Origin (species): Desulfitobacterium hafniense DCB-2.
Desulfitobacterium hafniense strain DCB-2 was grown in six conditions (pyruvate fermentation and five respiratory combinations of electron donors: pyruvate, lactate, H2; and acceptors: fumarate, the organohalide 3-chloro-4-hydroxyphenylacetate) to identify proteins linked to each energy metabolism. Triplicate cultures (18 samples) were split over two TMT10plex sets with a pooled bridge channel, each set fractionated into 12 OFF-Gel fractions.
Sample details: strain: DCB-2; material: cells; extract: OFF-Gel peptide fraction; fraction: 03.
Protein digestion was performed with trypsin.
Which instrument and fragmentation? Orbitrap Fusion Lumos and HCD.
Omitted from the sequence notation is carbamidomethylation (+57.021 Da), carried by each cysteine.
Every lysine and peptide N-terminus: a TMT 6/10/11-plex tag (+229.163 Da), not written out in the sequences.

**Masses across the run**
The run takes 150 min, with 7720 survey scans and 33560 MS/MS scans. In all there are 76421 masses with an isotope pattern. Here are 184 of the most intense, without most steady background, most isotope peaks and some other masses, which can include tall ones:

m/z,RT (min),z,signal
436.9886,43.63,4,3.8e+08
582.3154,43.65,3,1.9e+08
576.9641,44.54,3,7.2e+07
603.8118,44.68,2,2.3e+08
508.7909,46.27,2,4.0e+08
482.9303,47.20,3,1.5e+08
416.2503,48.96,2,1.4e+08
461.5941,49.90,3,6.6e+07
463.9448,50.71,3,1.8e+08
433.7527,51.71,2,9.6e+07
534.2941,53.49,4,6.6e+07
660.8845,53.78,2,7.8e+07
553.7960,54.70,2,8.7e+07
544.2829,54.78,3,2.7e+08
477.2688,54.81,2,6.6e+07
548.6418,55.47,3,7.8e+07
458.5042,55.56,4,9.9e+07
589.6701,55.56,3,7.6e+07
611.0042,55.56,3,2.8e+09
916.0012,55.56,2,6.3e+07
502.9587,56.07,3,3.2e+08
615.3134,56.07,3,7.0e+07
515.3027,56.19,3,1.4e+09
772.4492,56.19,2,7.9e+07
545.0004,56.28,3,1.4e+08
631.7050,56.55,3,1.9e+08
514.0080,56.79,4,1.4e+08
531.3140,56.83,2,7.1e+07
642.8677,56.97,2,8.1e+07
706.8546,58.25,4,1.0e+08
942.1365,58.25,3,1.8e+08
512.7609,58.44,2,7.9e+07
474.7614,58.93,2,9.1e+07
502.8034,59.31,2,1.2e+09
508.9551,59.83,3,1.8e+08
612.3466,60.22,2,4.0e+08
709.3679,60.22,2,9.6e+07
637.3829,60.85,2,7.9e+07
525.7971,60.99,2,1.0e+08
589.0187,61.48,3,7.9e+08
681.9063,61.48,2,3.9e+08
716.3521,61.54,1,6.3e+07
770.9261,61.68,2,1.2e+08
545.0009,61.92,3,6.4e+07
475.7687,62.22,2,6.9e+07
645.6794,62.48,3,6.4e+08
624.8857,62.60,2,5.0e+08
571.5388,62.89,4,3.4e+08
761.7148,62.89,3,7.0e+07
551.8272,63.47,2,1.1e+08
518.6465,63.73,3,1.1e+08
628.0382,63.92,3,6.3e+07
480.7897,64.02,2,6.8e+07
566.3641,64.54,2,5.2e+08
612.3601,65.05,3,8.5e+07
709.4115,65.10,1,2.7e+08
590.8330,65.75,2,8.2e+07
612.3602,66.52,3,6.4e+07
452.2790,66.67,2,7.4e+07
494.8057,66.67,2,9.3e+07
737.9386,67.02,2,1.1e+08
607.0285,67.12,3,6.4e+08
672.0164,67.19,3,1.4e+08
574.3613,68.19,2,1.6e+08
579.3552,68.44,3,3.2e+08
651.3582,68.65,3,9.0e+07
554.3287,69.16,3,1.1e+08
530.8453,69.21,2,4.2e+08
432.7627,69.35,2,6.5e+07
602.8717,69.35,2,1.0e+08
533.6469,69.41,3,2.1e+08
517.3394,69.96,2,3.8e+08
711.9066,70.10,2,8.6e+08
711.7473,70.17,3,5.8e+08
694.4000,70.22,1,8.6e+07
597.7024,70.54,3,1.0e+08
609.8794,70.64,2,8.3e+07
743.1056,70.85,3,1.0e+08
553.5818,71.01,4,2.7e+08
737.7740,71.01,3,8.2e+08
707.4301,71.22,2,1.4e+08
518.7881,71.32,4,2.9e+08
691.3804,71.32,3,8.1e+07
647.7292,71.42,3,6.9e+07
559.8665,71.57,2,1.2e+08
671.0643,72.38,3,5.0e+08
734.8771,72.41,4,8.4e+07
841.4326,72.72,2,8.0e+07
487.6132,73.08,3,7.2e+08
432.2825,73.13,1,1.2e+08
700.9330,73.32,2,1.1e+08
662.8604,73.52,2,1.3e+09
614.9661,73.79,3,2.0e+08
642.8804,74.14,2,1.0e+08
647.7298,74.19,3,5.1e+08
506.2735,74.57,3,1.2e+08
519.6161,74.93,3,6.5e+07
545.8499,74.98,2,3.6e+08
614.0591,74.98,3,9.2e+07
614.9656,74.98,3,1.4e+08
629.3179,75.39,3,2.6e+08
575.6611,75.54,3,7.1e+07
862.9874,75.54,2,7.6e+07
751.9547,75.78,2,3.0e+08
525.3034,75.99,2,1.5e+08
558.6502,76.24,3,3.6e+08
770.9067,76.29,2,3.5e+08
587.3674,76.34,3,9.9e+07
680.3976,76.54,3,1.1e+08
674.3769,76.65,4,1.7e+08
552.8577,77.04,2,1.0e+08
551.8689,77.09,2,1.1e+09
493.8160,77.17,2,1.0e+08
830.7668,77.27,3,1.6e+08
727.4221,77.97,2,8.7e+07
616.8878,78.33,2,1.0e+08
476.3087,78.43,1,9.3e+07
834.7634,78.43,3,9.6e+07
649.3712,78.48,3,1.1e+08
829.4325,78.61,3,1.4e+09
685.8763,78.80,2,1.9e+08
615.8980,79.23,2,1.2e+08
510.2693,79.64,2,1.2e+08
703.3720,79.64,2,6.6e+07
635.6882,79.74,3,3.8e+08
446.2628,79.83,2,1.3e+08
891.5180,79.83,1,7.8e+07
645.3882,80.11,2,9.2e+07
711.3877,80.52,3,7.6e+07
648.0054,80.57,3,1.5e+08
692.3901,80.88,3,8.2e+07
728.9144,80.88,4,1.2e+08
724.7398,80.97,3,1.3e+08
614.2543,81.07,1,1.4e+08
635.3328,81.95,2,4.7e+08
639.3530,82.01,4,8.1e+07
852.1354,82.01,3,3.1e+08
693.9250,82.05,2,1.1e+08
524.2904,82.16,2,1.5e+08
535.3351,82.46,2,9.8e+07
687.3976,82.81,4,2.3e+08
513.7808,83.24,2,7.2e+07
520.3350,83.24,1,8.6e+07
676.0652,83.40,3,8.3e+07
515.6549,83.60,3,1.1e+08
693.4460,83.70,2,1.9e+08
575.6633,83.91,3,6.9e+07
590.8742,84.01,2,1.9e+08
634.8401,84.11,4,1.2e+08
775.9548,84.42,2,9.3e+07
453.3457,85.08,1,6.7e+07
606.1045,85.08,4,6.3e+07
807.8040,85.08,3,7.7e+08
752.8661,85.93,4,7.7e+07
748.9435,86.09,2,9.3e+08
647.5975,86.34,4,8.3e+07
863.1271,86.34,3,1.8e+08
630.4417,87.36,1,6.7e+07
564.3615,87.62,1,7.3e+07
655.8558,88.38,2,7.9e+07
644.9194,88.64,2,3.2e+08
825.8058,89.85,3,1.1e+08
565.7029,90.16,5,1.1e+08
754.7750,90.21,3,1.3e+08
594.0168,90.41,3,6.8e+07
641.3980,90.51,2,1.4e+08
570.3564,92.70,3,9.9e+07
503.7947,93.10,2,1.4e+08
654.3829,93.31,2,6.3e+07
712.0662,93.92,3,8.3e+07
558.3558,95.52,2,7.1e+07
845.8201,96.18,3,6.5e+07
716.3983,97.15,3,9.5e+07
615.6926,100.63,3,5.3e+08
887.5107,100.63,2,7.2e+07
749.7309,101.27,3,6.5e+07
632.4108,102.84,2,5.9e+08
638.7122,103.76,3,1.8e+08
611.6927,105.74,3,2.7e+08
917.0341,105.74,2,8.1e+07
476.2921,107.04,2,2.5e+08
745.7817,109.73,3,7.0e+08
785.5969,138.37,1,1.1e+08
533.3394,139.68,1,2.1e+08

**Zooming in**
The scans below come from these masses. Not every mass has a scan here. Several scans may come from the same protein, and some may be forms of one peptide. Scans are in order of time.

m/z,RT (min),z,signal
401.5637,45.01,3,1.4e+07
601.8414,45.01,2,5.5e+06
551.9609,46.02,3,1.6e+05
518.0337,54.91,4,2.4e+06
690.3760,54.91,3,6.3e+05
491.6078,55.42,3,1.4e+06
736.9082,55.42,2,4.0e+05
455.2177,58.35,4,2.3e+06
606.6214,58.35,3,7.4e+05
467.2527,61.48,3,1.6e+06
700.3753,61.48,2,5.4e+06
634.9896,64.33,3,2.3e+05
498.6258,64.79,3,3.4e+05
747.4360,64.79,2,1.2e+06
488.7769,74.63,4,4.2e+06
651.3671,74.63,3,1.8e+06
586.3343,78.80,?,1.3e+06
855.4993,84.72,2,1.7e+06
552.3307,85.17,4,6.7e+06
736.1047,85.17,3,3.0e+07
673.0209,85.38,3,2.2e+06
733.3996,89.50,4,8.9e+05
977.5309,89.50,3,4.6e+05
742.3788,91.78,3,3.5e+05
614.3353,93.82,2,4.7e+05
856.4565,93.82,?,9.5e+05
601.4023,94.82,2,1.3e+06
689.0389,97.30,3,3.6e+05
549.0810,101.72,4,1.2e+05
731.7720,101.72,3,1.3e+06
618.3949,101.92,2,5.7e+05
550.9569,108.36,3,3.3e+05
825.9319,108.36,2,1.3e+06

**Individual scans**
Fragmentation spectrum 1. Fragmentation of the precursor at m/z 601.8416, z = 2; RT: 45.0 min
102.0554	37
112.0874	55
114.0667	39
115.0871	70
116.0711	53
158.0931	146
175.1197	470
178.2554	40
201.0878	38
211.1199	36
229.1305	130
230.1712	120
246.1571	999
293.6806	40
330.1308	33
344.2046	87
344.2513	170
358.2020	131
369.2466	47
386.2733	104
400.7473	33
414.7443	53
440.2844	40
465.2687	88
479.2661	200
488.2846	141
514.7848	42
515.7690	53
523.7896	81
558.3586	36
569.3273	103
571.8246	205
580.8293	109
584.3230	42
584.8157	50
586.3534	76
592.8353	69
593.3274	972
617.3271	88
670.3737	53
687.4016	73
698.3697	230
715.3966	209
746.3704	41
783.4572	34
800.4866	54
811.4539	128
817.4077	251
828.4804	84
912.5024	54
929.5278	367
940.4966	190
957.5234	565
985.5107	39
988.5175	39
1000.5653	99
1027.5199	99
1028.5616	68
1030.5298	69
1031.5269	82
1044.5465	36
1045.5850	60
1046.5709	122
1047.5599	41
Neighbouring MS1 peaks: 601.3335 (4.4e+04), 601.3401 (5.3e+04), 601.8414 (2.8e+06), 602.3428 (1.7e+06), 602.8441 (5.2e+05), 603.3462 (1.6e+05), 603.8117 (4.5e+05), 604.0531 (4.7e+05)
Call: RAEELEAR - almost certain, 99%
Peak annotations: 175.1197 is y1; 246.1571 is y2; 488.2846 is y4; 617.3271 is y5; 746.3704 is y6; 817.4077 is y7; 386.2733 is b1; 586.3534 is b3; 715.3966 is b4; 358.2020 is b4^2+; 828.4804 is b5; 414.7443 is b5^2+; 957.5234 is b6; 479.2661 is b6^2+; 1028.5616 is b7; 514.7848 is b7^2+; 158.0931 is y1-NH3; 229.1305 is y2-NH3; 440.2844 is b2-NH3; 569.3273 is b3-NH3; 698.3697 is b4-NH3; 811.4539 is b5-NH3; 940.4966 is b6-NH3; 558.3586 is a3; 687.4016 is a4; 800.4866 is a5; 929.5278 is a6; 1000.5653 is a7; 592.8353 is prec-H2O^2+; 593.3274 is prec-NH3^2+; 201.0878 is internal AE; 330.1308 is internal AEE; 102.0554 is imm E; 112.0874 is imm R-NH3; 230.1712 is intact tag

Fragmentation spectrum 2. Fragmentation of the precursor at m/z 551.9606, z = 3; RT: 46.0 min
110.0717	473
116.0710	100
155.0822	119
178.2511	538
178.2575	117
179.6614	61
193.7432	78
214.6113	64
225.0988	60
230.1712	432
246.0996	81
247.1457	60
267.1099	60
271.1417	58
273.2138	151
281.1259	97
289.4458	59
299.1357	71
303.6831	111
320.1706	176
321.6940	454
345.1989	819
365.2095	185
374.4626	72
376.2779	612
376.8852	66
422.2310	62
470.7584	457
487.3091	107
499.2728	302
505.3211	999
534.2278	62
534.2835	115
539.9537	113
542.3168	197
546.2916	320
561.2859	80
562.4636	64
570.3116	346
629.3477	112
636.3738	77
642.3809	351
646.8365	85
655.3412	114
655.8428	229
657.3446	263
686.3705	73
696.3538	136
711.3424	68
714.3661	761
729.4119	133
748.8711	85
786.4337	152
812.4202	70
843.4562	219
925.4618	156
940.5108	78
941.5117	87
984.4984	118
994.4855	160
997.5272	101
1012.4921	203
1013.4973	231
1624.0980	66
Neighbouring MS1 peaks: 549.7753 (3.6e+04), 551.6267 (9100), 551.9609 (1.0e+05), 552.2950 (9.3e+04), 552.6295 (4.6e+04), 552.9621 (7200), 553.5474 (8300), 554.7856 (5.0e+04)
Call: DPGASGPGGSHEK - almost certain, 99%
Peak annotations: 376.2779 is y1; 505.3211 is y2; 642.3809 is y3; 321.6940 is y3^2+; 729.4119 is y4; 365.2095 is y4^2+; 786.4337 is y5; 843.4562 is y6; 422.2310 is y6^2+; 940.5108 is y7; 470.7584 is y7^2+; 997.5272 is y8; 655.3412 is y12^2+; 345.1989 is b1; 499.2728 is b3; 570.3116 is b4; 657.3446 is b5; 714.3661 is b6; 925.4618 is b9; 1012.4921 is b10; 487.3091 is y2-H2O; 696.3538 is b6-H2O; 994.4855 is b10-H2O; 542.3168 is a4; 629.3477 is a5; 686.3705 is a6; 984.4984 is a10; 155.0822 is internal PG; 225.0988 is internal SH; 267.1099 is internal HE; 299.1357 is internal SGPG; 110.0717 is imm H; 230.1712 is intact tag; 941.5117 is y7 isotope; 1013.4973 is b10 isotope

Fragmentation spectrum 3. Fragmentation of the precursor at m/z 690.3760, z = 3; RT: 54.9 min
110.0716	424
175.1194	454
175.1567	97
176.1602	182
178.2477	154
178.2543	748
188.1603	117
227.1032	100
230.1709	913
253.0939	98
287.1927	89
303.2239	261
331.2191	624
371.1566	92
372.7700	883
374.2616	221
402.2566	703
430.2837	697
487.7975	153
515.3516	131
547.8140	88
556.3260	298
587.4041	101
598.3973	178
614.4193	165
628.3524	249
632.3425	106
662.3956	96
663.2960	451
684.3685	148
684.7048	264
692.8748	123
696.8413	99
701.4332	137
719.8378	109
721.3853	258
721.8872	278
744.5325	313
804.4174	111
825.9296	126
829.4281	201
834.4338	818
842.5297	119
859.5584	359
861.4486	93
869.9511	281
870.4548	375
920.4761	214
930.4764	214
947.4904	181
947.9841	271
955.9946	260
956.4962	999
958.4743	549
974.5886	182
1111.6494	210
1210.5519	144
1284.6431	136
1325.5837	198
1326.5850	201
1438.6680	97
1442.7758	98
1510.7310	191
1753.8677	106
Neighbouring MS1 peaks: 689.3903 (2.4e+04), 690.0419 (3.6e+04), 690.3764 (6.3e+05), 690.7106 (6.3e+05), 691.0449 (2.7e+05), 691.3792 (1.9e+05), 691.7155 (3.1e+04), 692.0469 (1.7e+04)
Call: TAPEGSGEHDDLVKR - almost certain, 99%
Peak annotations: 175.1194 is y1; 744.5325 is y4; 372.7700 is y4^2+; 859.5584 is y5; 430.2837 is y5^2+; 974.5886 is y6; 487.7975 is y6^2+; 1111.6494 is y7; 556.3260 is y7^2+; 692.8748 is y10^2+; 721.3853 is y11^2+; 834.4338 is y13^2+; 869.9511 is y14^2+; 331.2191 is b1; 402.2566 is b2; 628.3524 is b4; 829.4281 is b7; 958.4743 is b8; 1210.5519 is b10; 1325.5837 is b11; 663.2960 is b11^2+; 1438.6680 is b12; 719.8378 is b12^2+; 515.3516 is y2-NH3; 614.4193 is y3-NH3; 842.5297 is y5-NH3; 547.8140 is y7-NH3^2+; 303.2239 is a1; 374.2616 is a2; 930.4764 is a8; 684.3685 is prec-H2O^3+; 684.7048 is prec-NH3^3+; 227.1032 is internal PE; 253.0939 is internal HD; 371.1566 is internal PEGS; 110.0716 is imm H; 230.1709 is intact tag; 721.8872 is y11^2+ isotope; 870.4548 is y14^2+ isotope; 1326.5850 is b11 isotope

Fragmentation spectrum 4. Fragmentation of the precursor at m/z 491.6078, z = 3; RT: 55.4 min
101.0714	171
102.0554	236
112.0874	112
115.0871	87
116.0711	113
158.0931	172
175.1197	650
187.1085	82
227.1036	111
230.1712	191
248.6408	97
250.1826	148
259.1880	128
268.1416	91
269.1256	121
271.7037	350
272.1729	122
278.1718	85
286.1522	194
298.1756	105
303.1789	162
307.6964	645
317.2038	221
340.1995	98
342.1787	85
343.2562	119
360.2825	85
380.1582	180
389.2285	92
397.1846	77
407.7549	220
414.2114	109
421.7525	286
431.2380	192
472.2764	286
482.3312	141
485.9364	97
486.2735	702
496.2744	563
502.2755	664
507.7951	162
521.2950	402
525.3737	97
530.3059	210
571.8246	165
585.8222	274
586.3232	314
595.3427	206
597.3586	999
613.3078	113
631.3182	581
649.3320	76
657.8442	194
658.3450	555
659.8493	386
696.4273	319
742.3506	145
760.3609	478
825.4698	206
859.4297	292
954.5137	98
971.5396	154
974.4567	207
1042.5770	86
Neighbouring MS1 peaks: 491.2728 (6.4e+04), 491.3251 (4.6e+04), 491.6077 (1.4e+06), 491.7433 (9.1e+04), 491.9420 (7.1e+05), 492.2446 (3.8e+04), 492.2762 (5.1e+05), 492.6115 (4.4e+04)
Call: LRDVEEAQQR - almost certain, 99%
Peak annotations: 175.1197 is y1; 303.1789 is y2; 431.2380 is y3; 502.2755 is y4; 631.3182 is y5; 760.3609 is y6; 859.4297 is y7; 974.4567 is y8; 343.2562 is b1; 250.1826 is b2^2+; 307.6964 is b3^2+; 421.7525 is b5^2+; 971.5396 is b6; 486.2735 is b6^2+; 1042.5770 is b7; 585.8222 is b8^2+; 158.0931 is y1-NH3; 286.1522 is y2-NH3; 414.2114 is y3-NH3; 613.3078 is y5-H2O; 742.3506 is y6-H2O; 482.3312 is b2-NH3; 597.3586 is b3-NH3; 696.4273 is b4-NH3; 825.4698 is b5-NH3; 954.5137 is b6-NH3; 485.9364 is prec-NH3^3+; 101.0714 is imm Q; 102.0554 is imm E; 112.0874 is imm R-NH3; 230.1712 is intact tag; 586.3232 is b8^2+ isotope

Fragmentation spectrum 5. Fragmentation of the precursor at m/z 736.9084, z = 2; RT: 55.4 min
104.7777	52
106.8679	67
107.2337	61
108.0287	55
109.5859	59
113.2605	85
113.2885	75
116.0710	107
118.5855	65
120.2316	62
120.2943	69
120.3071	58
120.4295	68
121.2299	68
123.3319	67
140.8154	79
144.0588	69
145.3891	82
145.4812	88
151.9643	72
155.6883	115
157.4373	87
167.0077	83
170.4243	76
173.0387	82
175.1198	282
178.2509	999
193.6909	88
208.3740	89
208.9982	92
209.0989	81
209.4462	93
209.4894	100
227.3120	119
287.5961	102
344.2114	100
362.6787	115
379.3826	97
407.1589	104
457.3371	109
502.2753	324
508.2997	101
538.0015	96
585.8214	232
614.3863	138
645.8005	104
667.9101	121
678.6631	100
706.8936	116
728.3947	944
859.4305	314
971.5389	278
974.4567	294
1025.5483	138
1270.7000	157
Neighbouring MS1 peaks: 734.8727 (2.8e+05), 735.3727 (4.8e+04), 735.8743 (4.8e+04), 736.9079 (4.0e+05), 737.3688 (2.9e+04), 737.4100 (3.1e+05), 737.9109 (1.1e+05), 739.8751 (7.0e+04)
Same neutral mass as scan 4, at another charge and at about the same time. Shared peaks include scan 4's b6, b8^2+, y1, y4, y7 and y8.
Call: LRDVEEAQQR - almost certain, 98%
Peak annotations: 175.1198 is y1; 502.2753 is y4; 859.4305 is y7; 974.4567 is y8; 614.3863 is b3; 971.5389 is b6; 585.8214 is b8^2+; 1025.5483 is b7-NH3; 728.3947 is prec-NH3^2+

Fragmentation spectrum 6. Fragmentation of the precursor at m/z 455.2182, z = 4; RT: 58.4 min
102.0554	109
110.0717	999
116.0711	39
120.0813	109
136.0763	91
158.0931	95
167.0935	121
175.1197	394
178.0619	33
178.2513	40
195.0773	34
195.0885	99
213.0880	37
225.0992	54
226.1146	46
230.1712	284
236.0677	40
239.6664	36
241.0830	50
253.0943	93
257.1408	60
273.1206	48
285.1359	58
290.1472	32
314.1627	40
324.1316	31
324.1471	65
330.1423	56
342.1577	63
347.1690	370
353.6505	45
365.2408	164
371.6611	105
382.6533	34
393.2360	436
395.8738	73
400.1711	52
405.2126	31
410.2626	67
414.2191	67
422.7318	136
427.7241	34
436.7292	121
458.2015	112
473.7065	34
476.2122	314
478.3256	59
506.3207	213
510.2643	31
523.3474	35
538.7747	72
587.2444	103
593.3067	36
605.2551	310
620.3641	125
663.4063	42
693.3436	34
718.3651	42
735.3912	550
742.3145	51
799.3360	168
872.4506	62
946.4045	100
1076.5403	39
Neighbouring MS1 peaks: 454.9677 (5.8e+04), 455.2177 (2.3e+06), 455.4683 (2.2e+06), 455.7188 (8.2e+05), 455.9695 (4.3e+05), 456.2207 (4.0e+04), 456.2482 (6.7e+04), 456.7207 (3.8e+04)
Call: YINDHFGHEEGDR - almost certain, 99%
Peak annotations: 175.1197 is y1; 290.1472 is y2; 347.1690 is y3; 476.2122 is y4; 605.2551 is y5; 742.3145 is y6; 371.6611 is y6^2+; 799.3360 is y7; 400.1711 is y7^2+; 946.4045 is y8; 473.7065 is y8^2+; 393.2360 is b1; 506.3207 is b2; 620.3641 is b3; 735.3912 is b4; 872.4506 is b5; 436.7292 is b5^2+; 510.2643 is b6^2+; 1076.5403 is b7; 538.7747 is b7^2+; 158.0931 is y1-NH3; 273.1206 is y2-NH3; 330.1423 is y3-NH3; 458.2015 is y4-H2O; 587.2444 is y5-H2O; 718.3651 is b4-NH3; 427.7241 is b5-H2O^2+; 365.2408 is a1; 478.3256 is a2; 167.0935 is internal GH-CO; 195.0885 is internal GH; 225.0992 is internal DH-CO; 253.0943 is internal DH; 257.1408 is internal HF-CO; 285.1359 is internal HF; 324.1316 is internal GHE; 342.1577 is internal HFG; 102.0554 is imm E; 110.0717 is imm H; 120.0813 is imm F; 136.0763 is imm Y; 230.1712 is intact tag

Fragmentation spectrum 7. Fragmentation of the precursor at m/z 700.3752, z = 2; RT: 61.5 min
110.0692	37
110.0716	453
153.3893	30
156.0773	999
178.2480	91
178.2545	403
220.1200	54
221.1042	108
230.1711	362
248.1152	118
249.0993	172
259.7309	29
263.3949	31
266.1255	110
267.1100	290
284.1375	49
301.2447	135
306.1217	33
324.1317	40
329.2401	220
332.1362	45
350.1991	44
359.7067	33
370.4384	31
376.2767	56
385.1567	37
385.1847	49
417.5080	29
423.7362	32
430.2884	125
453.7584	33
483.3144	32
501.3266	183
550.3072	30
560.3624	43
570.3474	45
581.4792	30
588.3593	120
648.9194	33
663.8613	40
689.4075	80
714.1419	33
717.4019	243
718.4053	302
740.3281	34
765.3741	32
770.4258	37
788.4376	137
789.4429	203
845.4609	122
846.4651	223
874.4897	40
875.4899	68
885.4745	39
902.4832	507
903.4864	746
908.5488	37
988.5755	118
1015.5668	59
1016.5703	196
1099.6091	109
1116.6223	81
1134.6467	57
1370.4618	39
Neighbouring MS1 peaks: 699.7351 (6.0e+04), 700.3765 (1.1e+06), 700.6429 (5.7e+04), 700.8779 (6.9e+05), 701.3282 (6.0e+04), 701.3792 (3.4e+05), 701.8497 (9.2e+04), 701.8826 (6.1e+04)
Call: VTASEAGGITQH - almost certain, 99%
Peak annotations: 156.0773 is y1; 284.1375 is y2; 385.1847 is y3; 329.2401 is b1; 430.2884 is b2; 501.3266 is b3; 588.3593 is b4; 717.4019 is b5; 788.4376 is b6; 845.4609 is b7; 902.4832 is b8; 1015.5668 is b9; 1116.6223 is b10; 266.1255 is y2-H2O; 267.1100 is y2-NH3; 483.3144 is b3-H2O; 570.3474 is b4-H2O; 770.4258 is b6-H2O; 301.2447 is a1; 560.3624 is a4; 689.4075 is a5; 874.4897 is a8; 110.0716 is imm H; 230.1711 is intact tag

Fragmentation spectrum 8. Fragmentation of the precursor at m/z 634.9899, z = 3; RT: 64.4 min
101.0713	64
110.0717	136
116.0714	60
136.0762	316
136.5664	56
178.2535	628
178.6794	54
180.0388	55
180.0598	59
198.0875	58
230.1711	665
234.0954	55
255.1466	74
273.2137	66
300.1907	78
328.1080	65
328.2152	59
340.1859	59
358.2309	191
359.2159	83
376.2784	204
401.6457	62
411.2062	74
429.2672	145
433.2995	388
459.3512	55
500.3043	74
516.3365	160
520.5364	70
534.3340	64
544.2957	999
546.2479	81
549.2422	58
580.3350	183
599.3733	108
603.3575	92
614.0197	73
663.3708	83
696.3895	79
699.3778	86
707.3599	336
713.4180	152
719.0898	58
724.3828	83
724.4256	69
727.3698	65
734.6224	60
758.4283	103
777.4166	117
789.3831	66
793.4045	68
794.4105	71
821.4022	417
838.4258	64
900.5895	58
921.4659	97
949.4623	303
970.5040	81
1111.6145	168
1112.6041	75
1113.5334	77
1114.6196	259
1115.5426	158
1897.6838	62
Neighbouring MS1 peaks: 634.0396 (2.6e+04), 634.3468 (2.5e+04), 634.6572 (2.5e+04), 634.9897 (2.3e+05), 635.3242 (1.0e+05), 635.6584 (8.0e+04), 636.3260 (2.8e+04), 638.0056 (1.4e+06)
Call: QADYNQLNM[Oxidation]M[Oxidation]GK - almost certain, 99%
Peak annotations: 376.2784 is y1; 433.2995 is y2; 580.3350 is y3; 727.3698 is y4; 358.2309 is b1; 429.2672 is b2; 544.2957 is b3; 707.3599 is b4; 821.4022 is b5; 949.4623 is b6; 516.3365 is y3-CH4SO; 663.3708 is y4-CH4SO; 777.4166 is y5-CH4SO; 793.4045 is a5; 921.4659 is a6; 101.0713 is imm Q; 136.0762 is imm Y; 230.1711 is intact tag

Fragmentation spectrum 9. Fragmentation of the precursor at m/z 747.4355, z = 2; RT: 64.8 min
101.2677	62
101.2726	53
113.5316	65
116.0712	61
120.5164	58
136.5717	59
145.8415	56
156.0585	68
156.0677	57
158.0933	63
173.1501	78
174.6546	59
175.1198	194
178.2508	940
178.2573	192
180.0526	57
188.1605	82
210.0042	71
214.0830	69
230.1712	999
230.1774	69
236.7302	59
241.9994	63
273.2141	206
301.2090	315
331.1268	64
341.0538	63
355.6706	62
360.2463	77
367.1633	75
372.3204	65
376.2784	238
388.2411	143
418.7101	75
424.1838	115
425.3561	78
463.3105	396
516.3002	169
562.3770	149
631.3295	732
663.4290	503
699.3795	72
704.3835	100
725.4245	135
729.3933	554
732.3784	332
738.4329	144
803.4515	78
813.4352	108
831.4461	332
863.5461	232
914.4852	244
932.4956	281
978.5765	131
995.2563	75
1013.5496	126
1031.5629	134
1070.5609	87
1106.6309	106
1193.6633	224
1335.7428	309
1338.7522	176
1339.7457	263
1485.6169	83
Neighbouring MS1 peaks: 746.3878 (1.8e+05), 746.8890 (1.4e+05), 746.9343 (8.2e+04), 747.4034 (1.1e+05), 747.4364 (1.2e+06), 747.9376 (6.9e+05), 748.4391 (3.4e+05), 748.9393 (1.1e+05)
Call: ASGADTVTVSK - almost certain, 99%
Peak annotations: 376.2784 is y1; 463.3105 is y2; 562.3770 is y3; 663.4290 is y4; 863.5461 is y6; 978.5765 is y7; 1106.6309 is y9; 1193.6633 is y10; 301.2090 is b1; 388.2411 is b2; 516.3002 is b4; 631.3295 is b5; 732.3784 is b6; 831.4461 is b7; 932.4956 is b8; 1031.5629 is b9; 813.4352 is b7-H2O; 914.4852 is b8-H2O; 1013.5496 is b9-H2O; 273.2141 is a1; 360.2463 is a2; 704.3835 is a6; 803.4515 is a7; 738.4329 is prec-H2O^2+; 331.1268 is internal SGAD; 230.1712 is intact tag

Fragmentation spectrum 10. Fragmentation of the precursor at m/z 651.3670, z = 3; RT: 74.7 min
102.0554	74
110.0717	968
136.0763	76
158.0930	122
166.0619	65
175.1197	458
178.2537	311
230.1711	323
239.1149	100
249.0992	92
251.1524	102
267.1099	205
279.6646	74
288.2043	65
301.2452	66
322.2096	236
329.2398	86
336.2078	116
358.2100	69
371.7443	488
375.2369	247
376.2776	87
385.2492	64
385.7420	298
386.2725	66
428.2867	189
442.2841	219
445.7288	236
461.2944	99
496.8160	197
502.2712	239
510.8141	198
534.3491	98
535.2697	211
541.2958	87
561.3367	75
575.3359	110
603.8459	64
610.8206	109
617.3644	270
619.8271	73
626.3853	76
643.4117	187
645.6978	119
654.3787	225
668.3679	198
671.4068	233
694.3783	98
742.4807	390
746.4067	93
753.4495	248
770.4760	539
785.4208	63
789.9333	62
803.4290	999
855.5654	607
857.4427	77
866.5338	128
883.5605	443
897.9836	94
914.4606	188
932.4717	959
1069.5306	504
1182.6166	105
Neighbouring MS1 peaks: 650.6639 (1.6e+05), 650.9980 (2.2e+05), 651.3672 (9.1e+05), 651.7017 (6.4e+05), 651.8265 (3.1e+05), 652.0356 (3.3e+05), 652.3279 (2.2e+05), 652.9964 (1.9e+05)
Call: RDGIVIHEGELESLR - almost certain, 99%
Peak annotations: 175.1197 is y1; 288.2043 is y2; 375.2369 is y3; 617.3644 is y5; 746.4067 is y6; 803.4290 is y7; 932.4717 is y8; 1069.5306 is y9; 535.2697 is y9^2+; 1182.6166 is y10; 386.2725 is b1; 251.1524 is b2^2+; 279.6646 is b3^2+; 671.4068 is b4; 336.2078 is b4^2+; 770.4760 is b5; 385.7420 is b5^2+; 883.5605 is b6; 442.2841 is b6^2+; 510.8141 is b7^2+; 575.3359 is b8^2+; 603.8459 is b9^2+; 668.3679 is b10^2+; 158.0930 is y1-NH3; 358.2100 is y3-NH3; 785.4208 is y7-H2O; 914.4606 is y8-H2O; 541.2958 is b3-NH3; 654.3787 is b4-NH3; 753.4495 is b5-NH3; 866.5338 is b6-NH3; 643.4117 is a4; 742.4807 is a5; 855.5654 is a6; 239.1149 is internal HE-CO; 249.0992 is internal HE-H2O; 267.1099 is internal HE; 102.0554 is imm E; 110.0717 is imm H; 230.1711 is intact tag

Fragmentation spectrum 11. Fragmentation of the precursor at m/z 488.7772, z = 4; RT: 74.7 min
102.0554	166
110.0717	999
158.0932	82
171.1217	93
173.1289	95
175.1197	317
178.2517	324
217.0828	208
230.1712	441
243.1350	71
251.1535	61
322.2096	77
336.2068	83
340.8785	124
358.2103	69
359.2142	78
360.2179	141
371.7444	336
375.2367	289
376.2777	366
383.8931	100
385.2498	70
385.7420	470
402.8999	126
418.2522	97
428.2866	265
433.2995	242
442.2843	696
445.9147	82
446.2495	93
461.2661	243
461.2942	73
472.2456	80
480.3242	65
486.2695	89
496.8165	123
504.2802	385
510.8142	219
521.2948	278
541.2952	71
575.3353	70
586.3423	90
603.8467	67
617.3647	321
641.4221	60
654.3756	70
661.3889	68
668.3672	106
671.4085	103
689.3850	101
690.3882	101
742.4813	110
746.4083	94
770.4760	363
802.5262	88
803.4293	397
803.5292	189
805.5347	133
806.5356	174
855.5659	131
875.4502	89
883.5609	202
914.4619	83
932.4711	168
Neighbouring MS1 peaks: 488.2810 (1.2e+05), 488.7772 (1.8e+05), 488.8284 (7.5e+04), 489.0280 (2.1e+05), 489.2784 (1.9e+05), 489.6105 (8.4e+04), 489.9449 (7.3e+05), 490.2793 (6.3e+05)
The same neutral mass as scan 10, in a different charge state and at about the same time. Shared peaks include scan 10's b9^2+, b10^2+, y1, y3, y5, y6, y7 and y8.
Call: RDGIVIHEGELESLR - almost certain, 99%
Peak annotations: 175.1197 is y1; 375.2367 is y3; 504.2802 is y4; 617.3647 is y5; 746.4083 is y6; 803.4293 is y7; 932.4711 is y8; 251.1535 is b2^2+; 671.4085 is b4; 336.2068 is b4^2+; 770.4760 is b5; 385.7420 is b5^2+; 883.5609 is b6; 442.2843 is b6^2+; 510.8142 is b7^2+; 340.8785 is b7^3+; 575.3353 is b8^2+; 383.8931 is b8^3+; 603.8467 is b9^2+; 402.8999 is b9^3+; 668.3672 is b10^2+; 445.9147 is b10^3+; 158.0932 is y1-NH3; 358.2103 is y3-NH3; 486.2695 is y4-H2O; 914.4619 is y8-H2O; 541.2952 is b3-NH3; 654.3756 is b4-NH3; 742.4813 is a5; 855.5659 is a6; 217.0828 is internal ES; 243.1350 is internal EL; 102.0554 is imm E; 110.0717 is imm H; 230.1712 is intact tag; 446.2495 is b10^3+ isotope

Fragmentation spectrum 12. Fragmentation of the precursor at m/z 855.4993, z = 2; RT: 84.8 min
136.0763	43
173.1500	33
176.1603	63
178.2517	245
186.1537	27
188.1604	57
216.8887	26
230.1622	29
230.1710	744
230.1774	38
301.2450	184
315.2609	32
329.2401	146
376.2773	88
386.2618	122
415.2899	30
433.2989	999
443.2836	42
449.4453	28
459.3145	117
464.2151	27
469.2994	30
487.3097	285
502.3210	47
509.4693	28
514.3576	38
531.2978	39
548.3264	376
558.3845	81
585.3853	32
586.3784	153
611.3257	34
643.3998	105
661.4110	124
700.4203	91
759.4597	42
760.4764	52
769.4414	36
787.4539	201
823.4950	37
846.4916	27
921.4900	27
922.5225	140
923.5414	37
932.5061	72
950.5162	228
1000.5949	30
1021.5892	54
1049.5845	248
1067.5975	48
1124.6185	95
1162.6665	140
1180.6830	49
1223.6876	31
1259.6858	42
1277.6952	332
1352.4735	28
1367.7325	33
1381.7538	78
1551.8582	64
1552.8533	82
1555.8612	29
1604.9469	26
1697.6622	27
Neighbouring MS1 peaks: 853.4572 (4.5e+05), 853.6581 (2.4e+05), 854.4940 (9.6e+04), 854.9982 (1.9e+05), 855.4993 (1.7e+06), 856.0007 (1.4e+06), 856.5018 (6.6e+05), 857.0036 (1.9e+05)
Call: VGTVGGSYVLN[Deamidated]GK - almost certain, 99%
Peak annotations: 376.2773 is y1; 433.2989 is y2; 548.3264 is y3; 661.4110 is y4; 760.4764 is y5; 923.5414 is y6; 1067.5975 is y8; 1124.6185 is y9; 1223.6876 is y10; 1381.7538 is y12; 329.2401 is b1; 386.2618 is b2; 487.3097 is b3; 586.3784 is b4; 643.3998 is b5; 700.4203 is b6; 787.4539 is b7; 950.5162 is b8; 1049.5845 is b9; 1162.6665 is b10; 1277.6952 is b11; 415.2899 is y2-H2O; 531.2978 is y3-NH3; 469.2994 is b3-H2O; 769.4414 is b7-H2O; 932.5061 is b8-H2O; 1259.6858 is b11-H2O; 301.2450 is a1; 459.3145 is a3; 558.3845 is a4; 759.4597 is a7; 922.5225 is a8; 1021.5892 is a9; 846.4916 is prec-H2O^2+; 136.0763 is imm Y; 230.1710 is intact tag

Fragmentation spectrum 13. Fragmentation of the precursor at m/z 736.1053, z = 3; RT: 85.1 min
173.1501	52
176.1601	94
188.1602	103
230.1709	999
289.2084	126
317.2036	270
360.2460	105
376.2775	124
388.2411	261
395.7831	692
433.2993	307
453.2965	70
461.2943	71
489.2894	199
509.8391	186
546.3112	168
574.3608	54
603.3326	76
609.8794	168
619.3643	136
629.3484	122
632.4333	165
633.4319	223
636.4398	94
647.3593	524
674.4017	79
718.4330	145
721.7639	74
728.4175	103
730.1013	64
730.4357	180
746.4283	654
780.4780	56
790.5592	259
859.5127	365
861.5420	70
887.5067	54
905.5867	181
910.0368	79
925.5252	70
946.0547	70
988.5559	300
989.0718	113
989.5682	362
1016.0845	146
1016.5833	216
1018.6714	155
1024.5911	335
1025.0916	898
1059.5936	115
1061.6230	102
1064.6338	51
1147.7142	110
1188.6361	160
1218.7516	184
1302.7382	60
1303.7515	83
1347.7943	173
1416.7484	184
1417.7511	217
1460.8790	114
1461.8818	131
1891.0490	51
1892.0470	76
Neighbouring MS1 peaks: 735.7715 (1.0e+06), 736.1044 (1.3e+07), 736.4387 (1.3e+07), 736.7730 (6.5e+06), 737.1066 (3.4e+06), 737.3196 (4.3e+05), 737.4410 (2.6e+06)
Call: SATGTVIEAELDKGK - almost certain, 99%
Peak annotations: 376.2775 is y1; 433.2993 is y2; 790.5592 is y3; 395.7831 is y3^2+; 905.5867 is y4; 453.2965 is y4^2+; 1018.6714 is y5; 509.8391 is y5^2+; 1147.7142 is y6; 574.3608 is y6^2+; 1218.7516 is y7; 609.8794 is y7^2+; 1347.7943 is y8; 674.4017 is y8^2+; 1460.8790 is y9; 780.4780 is y10^2+; 910.0368 is y13^2+; 317.2036 is b1; 388.2411 is b2; 489.2894 is b3; 546.3112 is b4; 647.3593 is b5; 746.4283 is b6; 859.5127 is b7; 988.5559 is b8; 1059.5936 is b9; 1188.6361 is b10; 1416.7484 is b12; 887.5067 is b13^2+; 629.3484 is b5-H2O; 728.4175 is b6-H2O; 289.2084 is a1; 360.2460 is a2; 461.2943 is a3; 619.3643 is a5; 718.4330 is a6; 730.1013 is prec-H2O^3+; 730.4357 is prec-NH3^3+; 230.1709 is intact tag; 989.5682 is b8 isotope; 1417.7511 is b12 isotope; 1461.8818 is y9 isotope

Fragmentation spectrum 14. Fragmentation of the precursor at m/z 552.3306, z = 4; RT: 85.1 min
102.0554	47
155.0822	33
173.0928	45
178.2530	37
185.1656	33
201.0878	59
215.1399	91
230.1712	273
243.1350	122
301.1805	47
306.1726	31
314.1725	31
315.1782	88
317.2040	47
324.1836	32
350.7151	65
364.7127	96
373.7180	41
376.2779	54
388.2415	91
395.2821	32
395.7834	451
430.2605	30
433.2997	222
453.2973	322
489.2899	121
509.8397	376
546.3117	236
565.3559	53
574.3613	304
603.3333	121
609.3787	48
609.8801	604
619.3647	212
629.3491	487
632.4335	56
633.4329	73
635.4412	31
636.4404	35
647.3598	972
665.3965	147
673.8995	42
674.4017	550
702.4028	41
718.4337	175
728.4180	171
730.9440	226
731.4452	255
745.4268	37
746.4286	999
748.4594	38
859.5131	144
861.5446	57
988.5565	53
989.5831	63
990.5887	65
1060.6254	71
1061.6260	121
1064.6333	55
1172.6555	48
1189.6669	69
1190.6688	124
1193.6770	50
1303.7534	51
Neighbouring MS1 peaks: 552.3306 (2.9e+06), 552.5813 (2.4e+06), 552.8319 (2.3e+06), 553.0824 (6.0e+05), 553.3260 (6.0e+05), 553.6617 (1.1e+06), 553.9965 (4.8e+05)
The same neutral mass as scan 13, in a different charge state and at about the same time. Shared peaks include scan 13's y1, y2, y3^2+, y4^2+, y5^2+, y6^2+, y7^2+ and y8^2+.
Call: SATGTVIEAELDKGK - almost certain, 99%
Peak annotations: 376.2779 is y1; 433.2997 is y2; 395.7834 is y3^2+; 453.2973 is y4^2+; 509.8397 is y5^2+; 574.3613 is y6^2+; 609.8801 is y7^2+; 674.4017 is y8^2+; 730.9440 is y9^2+; 430.2605 is y12^4+; 317.2040 is b1; 388.2415 is b2; 489.2899 is b3; 546.3117 is b4; 647.3598 is b5; 746.4286 is b6; 859.5131 is b7; 988.5565 is b8; 565.3559 is y6-H2O^2+; 665.3965 is y8-H2O^2+; 629.3491 is b5-H2O; 728.4180 is b6-H2O; 619.3647 is a5; 718.4337 is a6; 155.0822 is internal AT-H2O; 173.0928 is internal AT; 201.0878 is internal EA; 215.1399 is internal IE-CO; 243.1350 is internal IE; 314.1725 is internal IEA; 102.0554 is imm E; 230.1712 is intact tag; 731.4452 is y9^2+ isotope

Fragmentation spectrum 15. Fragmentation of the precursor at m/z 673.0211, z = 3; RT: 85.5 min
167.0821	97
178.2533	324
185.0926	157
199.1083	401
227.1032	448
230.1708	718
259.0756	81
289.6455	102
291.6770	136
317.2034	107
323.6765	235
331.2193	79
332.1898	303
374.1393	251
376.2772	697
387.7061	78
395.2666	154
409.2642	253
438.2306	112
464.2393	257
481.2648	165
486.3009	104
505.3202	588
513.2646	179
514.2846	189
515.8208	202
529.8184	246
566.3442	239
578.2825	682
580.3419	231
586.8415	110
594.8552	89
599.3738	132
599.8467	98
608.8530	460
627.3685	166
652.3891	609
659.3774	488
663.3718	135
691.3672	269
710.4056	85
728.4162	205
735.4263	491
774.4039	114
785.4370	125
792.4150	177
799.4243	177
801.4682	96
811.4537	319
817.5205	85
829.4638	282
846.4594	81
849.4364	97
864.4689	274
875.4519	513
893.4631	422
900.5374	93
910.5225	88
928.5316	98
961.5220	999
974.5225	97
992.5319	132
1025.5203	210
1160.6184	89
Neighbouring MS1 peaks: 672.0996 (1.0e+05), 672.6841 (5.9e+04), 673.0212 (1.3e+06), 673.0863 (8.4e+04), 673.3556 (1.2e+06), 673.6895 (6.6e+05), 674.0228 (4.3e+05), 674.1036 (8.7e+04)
Call: SM[Oxidation]NITTVPEM[Oxidation]FEK - almost certain, 99%
Peak annotations: 376.2772 is y1; 505.3202 is y2; 652.3891 is y3; 799.4243 is y4; 1025.5203 is y6; 513.2646 is y6^2+; 317.2034 is b1; 464.2393 is b2; 578.2825 is b3; 691.3672 is b4; 792.4150 is b5; 893.4631 is b6; 992.5319 is b7; 735.4263 is y4-CH4SO; 864.4689 is y5-CH4SO; 961.5220 is y6-CH4SO; 481.2648 is y6-CH4SO^2+; 514.2846 is b3-CH4SO; 627.3685 is b4-CH4SO; 728.4162 is b5-CH4SO; 774.4039 is b5-H2O; 829.4638 is b6-CH4SO; 875.4519 is b6-H2O; 928.5316 is b7-CH4SO; 974.5225 is b7-H2O; 663.3718 is a4; 374.1393 is internal PEM[Oxidation]; 230.1708 is intact tag

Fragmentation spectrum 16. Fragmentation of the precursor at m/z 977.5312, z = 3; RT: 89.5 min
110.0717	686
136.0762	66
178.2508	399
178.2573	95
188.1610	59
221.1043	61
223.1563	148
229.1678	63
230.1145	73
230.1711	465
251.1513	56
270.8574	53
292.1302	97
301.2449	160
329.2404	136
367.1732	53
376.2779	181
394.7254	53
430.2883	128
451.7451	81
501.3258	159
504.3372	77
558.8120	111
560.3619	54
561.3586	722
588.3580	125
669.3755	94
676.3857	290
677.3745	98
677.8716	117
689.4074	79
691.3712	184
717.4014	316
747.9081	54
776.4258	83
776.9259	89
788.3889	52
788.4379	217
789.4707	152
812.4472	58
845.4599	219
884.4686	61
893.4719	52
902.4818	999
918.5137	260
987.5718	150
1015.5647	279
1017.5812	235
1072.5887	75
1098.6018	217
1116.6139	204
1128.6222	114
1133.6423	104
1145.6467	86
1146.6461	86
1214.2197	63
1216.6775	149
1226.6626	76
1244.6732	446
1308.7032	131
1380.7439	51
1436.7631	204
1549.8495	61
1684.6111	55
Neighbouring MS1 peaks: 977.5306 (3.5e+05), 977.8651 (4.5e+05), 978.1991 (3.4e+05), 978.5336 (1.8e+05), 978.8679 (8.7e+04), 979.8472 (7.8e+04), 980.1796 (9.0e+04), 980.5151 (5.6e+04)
Relative to scan 7, the neutral mass is about 1530.84 Da heavier. Recurring here: that scan's b3, b4, b5, b6, b7, b8, b9 and b10.
Call: VTASEAGGITQHIGAYQVEIN[Deamidated]GQK - almost certain, 99%
Peak annotations: 376.2779 is y1; 504.3372 is y2; 561.3586 is y3; 676.3857 is y4; 789.4707 is y5; 918.5137 is y6; 1017.5812 is y7; 1145.6467 is y8; 1308.7032 is y9; 1436.7631 is y11; 1549.8495 is y12; 329.2404 is b1; 430.2883 is b2; 501.3258 is b3; 588.3580 is b4; 717.4014 is b5; 788.4379 is b6; 845.4599 is b7; 902.4818 is b8; 1015.5647 is b9; 1116.6139 is b10; 1244.6732 is b11; 691.3712 is b12^2+; 747.9081 is b13^2+; 776.4258 is b14^2+; 893.4719 is b16^2+; 1128.6222 is y8-NH3; 884.4686 is b8-H2O; 1098.6018 is b10-H2O; 1226.6626 is b11-H2O; 301.2449 is a1; 560.3619 is a4; 689.4074 is a5; 987.5718 is a9; 1216.6775 is a11; 223.1563 is internal HI-CO; 230.1145 is internal TQ; 251.1513 is internal HI; 292.1302 is internal YQ; 367.1732 is internal TQH; 110.0717 is imm H; 136.0762 is imm Y; 230.1711 is intact tag; 776.9259 is b14^2+ isotope; 1146.6461 is y8 isotope

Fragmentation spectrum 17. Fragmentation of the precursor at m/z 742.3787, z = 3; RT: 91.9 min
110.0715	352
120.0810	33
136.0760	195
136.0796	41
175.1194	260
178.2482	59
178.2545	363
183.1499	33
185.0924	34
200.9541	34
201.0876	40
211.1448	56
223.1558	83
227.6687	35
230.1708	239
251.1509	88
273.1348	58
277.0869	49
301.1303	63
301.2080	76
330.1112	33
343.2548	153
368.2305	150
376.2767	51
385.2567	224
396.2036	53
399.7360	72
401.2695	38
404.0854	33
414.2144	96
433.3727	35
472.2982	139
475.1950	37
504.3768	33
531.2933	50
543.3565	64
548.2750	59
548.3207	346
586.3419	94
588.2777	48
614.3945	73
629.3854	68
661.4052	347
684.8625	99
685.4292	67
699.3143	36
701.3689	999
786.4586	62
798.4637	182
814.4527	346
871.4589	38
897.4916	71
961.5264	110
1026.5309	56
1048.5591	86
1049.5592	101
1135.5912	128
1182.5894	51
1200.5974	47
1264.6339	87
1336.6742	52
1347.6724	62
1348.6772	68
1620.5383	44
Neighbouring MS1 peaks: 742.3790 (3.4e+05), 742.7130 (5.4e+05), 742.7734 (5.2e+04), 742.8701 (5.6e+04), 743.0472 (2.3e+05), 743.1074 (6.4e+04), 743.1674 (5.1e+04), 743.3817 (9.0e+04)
Call: LENDIM[Oxidation]ESSYHLYPLR - almost certain, 99%
Peak annotations: 175.1194 is y1; 385.2567 is y3; 548.3207 is y4; 661.4052 is y5; 798.4637 is y6; 399.7360 is y6^2+; 961.5264 is y7; 1048.5591 is y8; 1135.5912 is y9; 1264.6339 is y10; 343.2548 is b1; 472.2982 is b2; 586.3419 is b3; 701.3689 is b4; 814.4527 is b5; 368.2305 is y3-NH3; 531.2933 is y4-NH3; 1347.6724 is y11-CH4SO; 897.4916 is b6-CH4SO; 1026.5309 is b7-CH4SO; 1200.5974 is b9-CH4SO; 786.4586 is a5; 183.1499 is internal PL-CO; 211.1448 is internal PL; 223.1558 is internal HL-CO; 251.1509 is internal HL; 273.1348 is internal YH-CO; 277.0869 is internal M[Oxidation]E; 301.1303 is internal YH; 414.2144 is internal YHL; 475.1950 is internal SSYH; 110.0715 is imm H; 136.0760 is imm Y; 230.1708 is intact tag; 1049.5592 is y8 isotope; 1348.6772 is y11-CH4SO isotope

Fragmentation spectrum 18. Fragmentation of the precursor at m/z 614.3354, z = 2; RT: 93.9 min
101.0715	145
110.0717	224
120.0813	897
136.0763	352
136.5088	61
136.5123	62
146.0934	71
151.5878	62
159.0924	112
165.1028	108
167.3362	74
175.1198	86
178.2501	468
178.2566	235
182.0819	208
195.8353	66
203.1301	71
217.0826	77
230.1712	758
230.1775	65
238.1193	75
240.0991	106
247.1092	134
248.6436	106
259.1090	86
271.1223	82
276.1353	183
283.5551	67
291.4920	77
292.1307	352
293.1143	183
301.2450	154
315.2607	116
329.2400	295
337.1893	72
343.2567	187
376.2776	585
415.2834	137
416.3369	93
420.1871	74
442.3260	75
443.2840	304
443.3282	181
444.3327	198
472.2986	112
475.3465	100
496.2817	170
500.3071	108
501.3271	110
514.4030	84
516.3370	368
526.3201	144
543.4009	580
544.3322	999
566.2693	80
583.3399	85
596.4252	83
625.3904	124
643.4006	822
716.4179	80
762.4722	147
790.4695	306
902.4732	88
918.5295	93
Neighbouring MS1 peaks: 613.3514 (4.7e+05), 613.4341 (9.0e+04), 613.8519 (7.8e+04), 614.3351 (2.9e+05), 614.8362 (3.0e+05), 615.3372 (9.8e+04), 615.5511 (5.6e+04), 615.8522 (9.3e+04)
Call: unassigned

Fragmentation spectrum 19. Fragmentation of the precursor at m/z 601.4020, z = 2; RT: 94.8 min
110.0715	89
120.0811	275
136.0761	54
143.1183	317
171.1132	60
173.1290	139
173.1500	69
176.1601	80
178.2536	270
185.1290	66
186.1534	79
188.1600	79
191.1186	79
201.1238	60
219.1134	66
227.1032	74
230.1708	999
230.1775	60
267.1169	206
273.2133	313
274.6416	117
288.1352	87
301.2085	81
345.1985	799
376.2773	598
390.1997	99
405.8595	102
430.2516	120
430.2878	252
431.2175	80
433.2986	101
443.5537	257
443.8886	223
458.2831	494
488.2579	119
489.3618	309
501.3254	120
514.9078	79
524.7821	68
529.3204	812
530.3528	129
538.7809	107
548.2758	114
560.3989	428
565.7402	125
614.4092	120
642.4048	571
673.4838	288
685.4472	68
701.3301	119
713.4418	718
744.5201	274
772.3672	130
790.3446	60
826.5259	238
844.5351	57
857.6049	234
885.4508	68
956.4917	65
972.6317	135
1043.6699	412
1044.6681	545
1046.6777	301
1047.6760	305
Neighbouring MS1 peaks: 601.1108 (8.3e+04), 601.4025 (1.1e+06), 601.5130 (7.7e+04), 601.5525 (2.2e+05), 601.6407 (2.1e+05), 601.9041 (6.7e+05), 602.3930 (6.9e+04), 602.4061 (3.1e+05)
Call: DLALALK - almost certain, 99%
Peak annotations: 376.2773 is y1; 489.3618 is y2; 560.3989 is y3; 673.4838 is y4; 744.5201 is y5; 857.6049 is y6; 345.1985 is b1; 458.2831 is b2; 529.3204 is b3; 642.4048 is b4; 713.4418 is b5; 826.5259 is b6; 430.2878 is a2; 501.3254 is a3; 614.4092 is a4; 685.4472 is a5; 185.1290 is internal LA; 230.1708 is intact tag

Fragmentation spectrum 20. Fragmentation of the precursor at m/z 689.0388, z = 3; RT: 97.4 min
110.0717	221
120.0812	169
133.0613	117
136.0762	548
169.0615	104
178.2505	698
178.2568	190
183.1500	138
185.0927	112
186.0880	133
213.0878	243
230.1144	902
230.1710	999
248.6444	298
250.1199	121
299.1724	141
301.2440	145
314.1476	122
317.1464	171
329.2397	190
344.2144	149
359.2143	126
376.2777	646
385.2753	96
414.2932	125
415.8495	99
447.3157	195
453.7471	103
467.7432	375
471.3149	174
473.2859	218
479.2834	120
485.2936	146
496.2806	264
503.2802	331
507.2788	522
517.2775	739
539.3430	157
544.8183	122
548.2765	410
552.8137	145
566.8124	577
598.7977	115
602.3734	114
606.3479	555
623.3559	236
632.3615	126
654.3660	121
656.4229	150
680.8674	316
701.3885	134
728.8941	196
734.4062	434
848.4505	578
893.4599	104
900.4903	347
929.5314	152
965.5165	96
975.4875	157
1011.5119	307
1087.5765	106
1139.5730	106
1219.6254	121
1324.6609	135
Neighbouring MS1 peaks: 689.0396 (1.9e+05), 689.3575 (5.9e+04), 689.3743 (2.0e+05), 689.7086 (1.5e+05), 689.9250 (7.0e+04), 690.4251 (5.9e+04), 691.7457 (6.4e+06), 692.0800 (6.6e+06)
Call: NYVQNYQGQLIVVSPN - almost certain, 99%
Peak annotations: 133.0613 is y1; 230.1144 is y2; 317.1464 is y3; 344.2144 is b1; 507.2788 is b2; 606.3479 is b3; 734.4062 is b4; 848.4505 is b5; 1011.5119 is b6; 1139.5730 is b7; 1324.6609 is b9; 213.0878 is y2-NH3; 479.2834 is a2; 299.1724 is internal GQL; 314.1476 is internal QGQ; 136.0762 is imm Y; 230.1710 is intact tag

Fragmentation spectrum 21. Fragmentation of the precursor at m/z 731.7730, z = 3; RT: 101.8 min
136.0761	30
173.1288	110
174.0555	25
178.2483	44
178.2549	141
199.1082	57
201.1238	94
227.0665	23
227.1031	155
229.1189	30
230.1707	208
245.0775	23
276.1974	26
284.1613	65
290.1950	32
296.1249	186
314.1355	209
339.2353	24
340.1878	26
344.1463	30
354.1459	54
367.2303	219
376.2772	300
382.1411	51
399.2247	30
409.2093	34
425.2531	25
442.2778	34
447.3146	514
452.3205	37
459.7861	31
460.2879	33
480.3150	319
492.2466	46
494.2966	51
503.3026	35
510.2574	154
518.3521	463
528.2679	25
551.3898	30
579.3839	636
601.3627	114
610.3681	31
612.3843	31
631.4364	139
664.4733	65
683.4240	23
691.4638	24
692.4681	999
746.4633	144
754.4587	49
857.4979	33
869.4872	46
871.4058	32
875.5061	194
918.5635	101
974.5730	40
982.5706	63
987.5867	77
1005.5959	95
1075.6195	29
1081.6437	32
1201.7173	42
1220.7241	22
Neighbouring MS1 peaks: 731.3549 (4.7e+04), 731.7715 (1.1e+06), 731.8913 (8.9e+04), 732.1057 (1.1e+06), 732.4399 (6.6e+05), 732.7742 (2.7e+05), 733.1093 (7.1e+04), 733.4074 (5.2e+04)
Call: HIVIPESLTVQ[Deamidated]DLAAK - almost certain, 99%
Peak annotations: 376.2772 is y1; 447.3146 is y2; 518.3521 is y3; 631.4364 is y4; 746.4633 is y5; 875.5061 is y6; 974.5730 is y7; 1075.6195 is y8; 857.4979 is y14^2+; 367.2303 is b1; 480.3150 is b2; 579.3839 is b3; 290.1950 is b3^2+; 692.4681 is b4; 918.5635 is b6; 459.7861 is b6^2+; 1005.5959 is b7; 503.3026 is b7^2+; 610.3681 is b9^2+; 987.5867 is b7-H2O; 494.2966 is b7-H2O^2+; 1201.7173 is b9-H2O; 601.3627 is b9-H2O^2+; 339.2353 is a1; 452.3205 is a2; 551.3898 is a3; 664.4733 is a4; 173.1288 is internal SL-CO; 199.1082 is internal PE-CO; 201.1238 is internal SL; 227.1031 is internal PE; 229.1189 is internal VQ[Deamidated]; 245.0775 is internal Q[Deamidated]D; 296.1249 is internal PES-H2O; 314.1355 is internal PES; 340.1878 is internal IPE; 344.1463 is internal VQ[Deamidated]D; 528.2679 is internal PESLT; 230.1707 is intact tag; 460.2879 is b6^2+ isotope

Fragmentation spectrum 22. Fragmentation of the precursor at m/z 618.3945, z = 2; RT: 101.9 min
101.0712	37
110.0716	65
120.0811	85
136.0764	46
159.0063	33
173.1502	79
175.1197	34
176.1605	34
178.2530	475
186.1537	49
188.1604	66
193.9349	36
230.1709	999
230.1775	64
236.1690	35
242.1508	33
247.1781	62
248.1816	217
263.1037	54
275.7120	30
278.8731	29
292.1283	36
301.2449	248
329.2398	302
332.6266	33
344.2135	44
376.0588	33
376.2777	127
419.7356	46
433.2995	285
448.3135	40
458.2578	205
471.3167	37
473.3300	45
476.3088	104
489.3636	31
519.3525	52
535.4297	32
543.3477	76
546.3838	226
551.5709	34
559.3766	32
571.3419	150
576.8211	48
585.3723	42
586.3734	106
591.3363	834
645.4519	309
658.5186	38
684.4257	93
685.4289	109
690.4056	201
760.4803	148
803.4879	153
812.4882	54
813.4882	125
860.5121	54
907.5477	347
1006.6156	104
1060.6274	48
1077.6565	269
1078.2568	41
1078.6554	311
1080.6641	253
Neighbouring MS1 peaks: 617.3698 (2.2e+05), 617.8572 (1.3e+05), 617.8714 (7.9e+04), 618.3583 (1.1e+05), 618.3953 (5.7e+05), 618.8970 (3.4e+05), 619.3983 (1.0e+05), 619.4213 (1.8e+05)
Call: VFDVLGK - almost certain, 99%
Peak annotations: 376.2777 is y1; 433.2995 is y2; 546.3838 is y3; 645.4519 is y4; 760.4803 is y5; 907.5477 is y6; 329.2398 is b1; 476.3088 is b2; 591.3363 is b3; 690.4056 is b4; 803.4879 is b5; 860.5121 is b6; 301.2449 is a1; 448.3135 is a2; 263.1037 is internal FD; 120.0811 is imm F; 230.1709 is intact tag

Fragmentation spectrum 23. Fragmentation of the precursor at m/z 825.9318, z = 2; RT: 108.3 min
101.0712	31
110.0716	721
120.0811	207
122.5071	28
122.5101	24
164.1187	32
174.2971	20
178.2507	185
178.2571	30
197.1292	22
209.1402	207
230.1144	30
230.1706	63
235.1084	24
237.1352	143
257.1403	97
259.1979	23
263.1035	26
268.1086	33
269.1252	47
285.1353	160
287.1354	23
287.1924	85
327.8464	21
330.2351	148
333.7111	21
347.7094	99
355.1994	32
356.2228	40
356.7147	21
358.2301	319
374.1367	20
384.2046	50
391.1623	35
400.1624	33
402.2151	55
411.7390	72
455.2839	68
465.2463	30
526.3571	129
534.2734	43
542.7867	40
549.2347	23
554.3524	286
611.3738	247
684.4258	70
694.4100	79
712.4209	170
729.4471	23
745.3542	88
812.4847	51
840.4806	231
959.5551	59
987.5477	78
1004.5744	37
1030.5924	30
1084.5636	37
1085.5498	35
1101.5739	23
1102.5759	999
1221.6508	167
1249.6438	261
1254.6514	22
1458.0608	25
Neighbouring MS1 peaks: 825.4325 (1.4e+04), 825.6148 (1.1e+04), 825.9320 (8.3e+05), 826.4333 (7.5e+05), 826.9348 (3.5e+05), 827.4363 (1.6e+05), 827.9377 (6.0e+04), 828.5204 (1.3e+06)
Call: GAPVGTQFDFHVF - almost certain, 99%
Peak annotations: 402.2151 is y3; 287.1924 is b1; 358.2301 is b2; 455.2839 is b3; 554.3524 is b4; 611.3738 is b5; 712.4209 is b6; 840.4806 is b7; 987.5477 is b8; 1102.5759 is b9; 1249.6438 is b10; 384.2046 is y3-H2O; 694.4100 is b6-H2O; 1084.5636 is b9-H2O; 1085.5498 is b9-NH3; 259.1979 is a1; 330.2351 is a2; 526.3571 is a4; 684.4258 is a6; 812.4847 is a7; 959.5551 is a8; 1221.6508 is a10; 197.1292 is internal PV; 209.1402 is internal HV-CO; 230.1144 is internal TQ; 235.1084 is internal FD-CO; 237.1352 is internal HV; 257.1403 is internal FH-CO; 263.1035 is internal FD; 269.1252 is internal GTQ-H2O; 285.1353 is internal FH; 287.1354 is internal GTQ; 355.1994 is internal PVGT; 391.1623 is internal QFD; 400.1624 is internal DFH; 101.0712 is imm Q; 110.0716 is imm H; 120.0811 is imm F; 230.1706 is intact tag

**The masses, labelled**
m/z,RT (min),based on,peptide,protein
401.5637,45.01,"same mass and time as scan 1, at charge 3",RAEELEAR,Helicase domain protein (B8FV56)
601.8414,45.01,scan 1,RAEELEAR,Helicase domain protein (B8FV56)
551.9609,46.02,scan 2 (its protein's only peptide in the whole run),DPGASGPGGSHEK,N-acetylmuramoyl-L-alanine amidase (B8FWI7) (rests on one peptide)
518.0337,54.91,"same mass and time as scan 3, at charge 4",TAPEGSGEHDDLVKR,Signal peptidase I (B8G2F7)
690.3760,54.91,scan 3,TAPEGSGEHDDLVKR,Signal peptidase I (B8G2F7)
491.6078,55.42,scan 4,LRDVEEAQQR,Flagellar motor switch protein FliG (B8FTR5)
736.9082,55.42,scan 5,LRDVEEAQQR,Flagellar motor switch protein FliG (B8FTR5)
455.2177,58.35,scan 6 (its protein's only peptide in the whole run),YINDHFGHEEGDR,Diguanylate cyclase (B8FUY7) (rests on one peptide)
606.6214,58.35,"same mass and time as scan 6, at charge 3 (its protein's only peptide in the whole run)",YINDHFGHEEGDR,Diguanylate cyclase (B8FUY7) (rests on one peptide)
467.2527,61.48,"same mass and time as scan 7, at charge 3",VTASEAGGITQH,infB
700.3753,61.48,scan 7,VTASEAGGITQH,infB
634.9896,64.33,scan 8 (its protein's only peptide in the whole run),QADYNQLNM[Oxidation]M[Oxidation]GK,4Fe-4S ferredoxin iron-sulfur binding domain protein (B8FP57) (rests on one peptide)
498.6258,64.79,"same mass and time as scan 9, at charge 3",ASGADTVTVSK,Helicase domain protein (B8FV56)
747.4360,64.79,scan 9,ASGADTVTVSK,Helicase domain protein (B8FV56)
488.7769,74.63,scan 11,RDGIVIHEGELESLR,infB
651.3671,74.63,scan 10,RDGIVIHEGELESLR,infB
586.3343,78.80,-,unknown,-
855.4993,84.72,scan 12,VGTVGGSYVLN[Deamidated]GK,infB
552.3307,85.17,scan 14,SATGTVIEAELDKGK,infB
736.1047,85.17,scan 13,SATGTVIEAELDKGK,infB
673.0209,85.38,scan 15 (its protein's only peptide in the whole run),SM[Oxidation]NITTVPEM[Oxidation]FEK,Na+/solute symporter (B8FP52) (rests on one peptide)
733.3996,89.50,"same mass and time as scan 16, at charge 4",VTASEAGGITQHIGAYQVEIN[Deamidated]GQK,infB
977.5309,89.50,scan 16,VTASEAGGITQHIGAYQVEIN[Deamidated]GQK,infB
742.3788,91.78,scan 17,LENDIM[Oxidation]ESSYHLYPLR,DegT/DnrJ/EryC1/StrS aminotransferase (B8FZM3)
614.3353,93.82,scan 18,unknown,-
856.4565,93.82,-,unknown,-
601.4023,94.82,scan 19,DLALALK,Flagellar motor switch protein FliG (B8FTR5)
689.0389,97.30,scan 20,NYVQNYQGQLIVVSPN,Aminotransferase (B8FTA8)
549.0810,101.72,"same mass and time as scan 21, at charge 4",HIVIPESLTVQ[Deamidated]DLAAK,infB
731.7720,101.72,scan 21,HIVIPESLTVQ[Deamidated]DLAAK,infB
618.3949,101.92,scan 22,VFDVLGK,Helicase domain protein (B8FV56)
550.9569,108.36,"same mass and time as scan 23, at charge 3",GAPVGTQFDFHVF,DegT/DnrJ/EryC1/StrS aminotransferase (B8FZM3)
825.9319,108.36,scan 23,GAPVGTQFDFHVF,DegT/DnrJ/EryC1/StrS aminotransferase (B8FZM3)

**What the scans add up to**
- Scans 1, 9 and 22: 3 peptides of Helicase domain protein (Dhaf_0637, B8FV56). These scans cover residues 636-642, 979-986 and 1095-1105 of its 1168 residues.
- Scans 4, 5 and 19: 2 peptides of Flagellar motor switch protein FliG (Dhaf_4149, B8FTR5). These scans cover residues 259-265 and 299-308 of its 334 residues.
- Scans 7, 10, 11, 12, 13, 14, 16 and 21: 6 peptides of Translation initiation factor IF-2 (infB, Q24UI6). These scans cover residues 392-407, 498-521, 646-660, 891-903 and 914-928 of its 971 residues.
- Scans 17 and 23: 2 peptides of DegT/DnrJ/EryC1/StrS aminotransferase (Dhaf_1037, B8FZM3). These scans cover residues 169-181 and 288-303 of its 389 residues.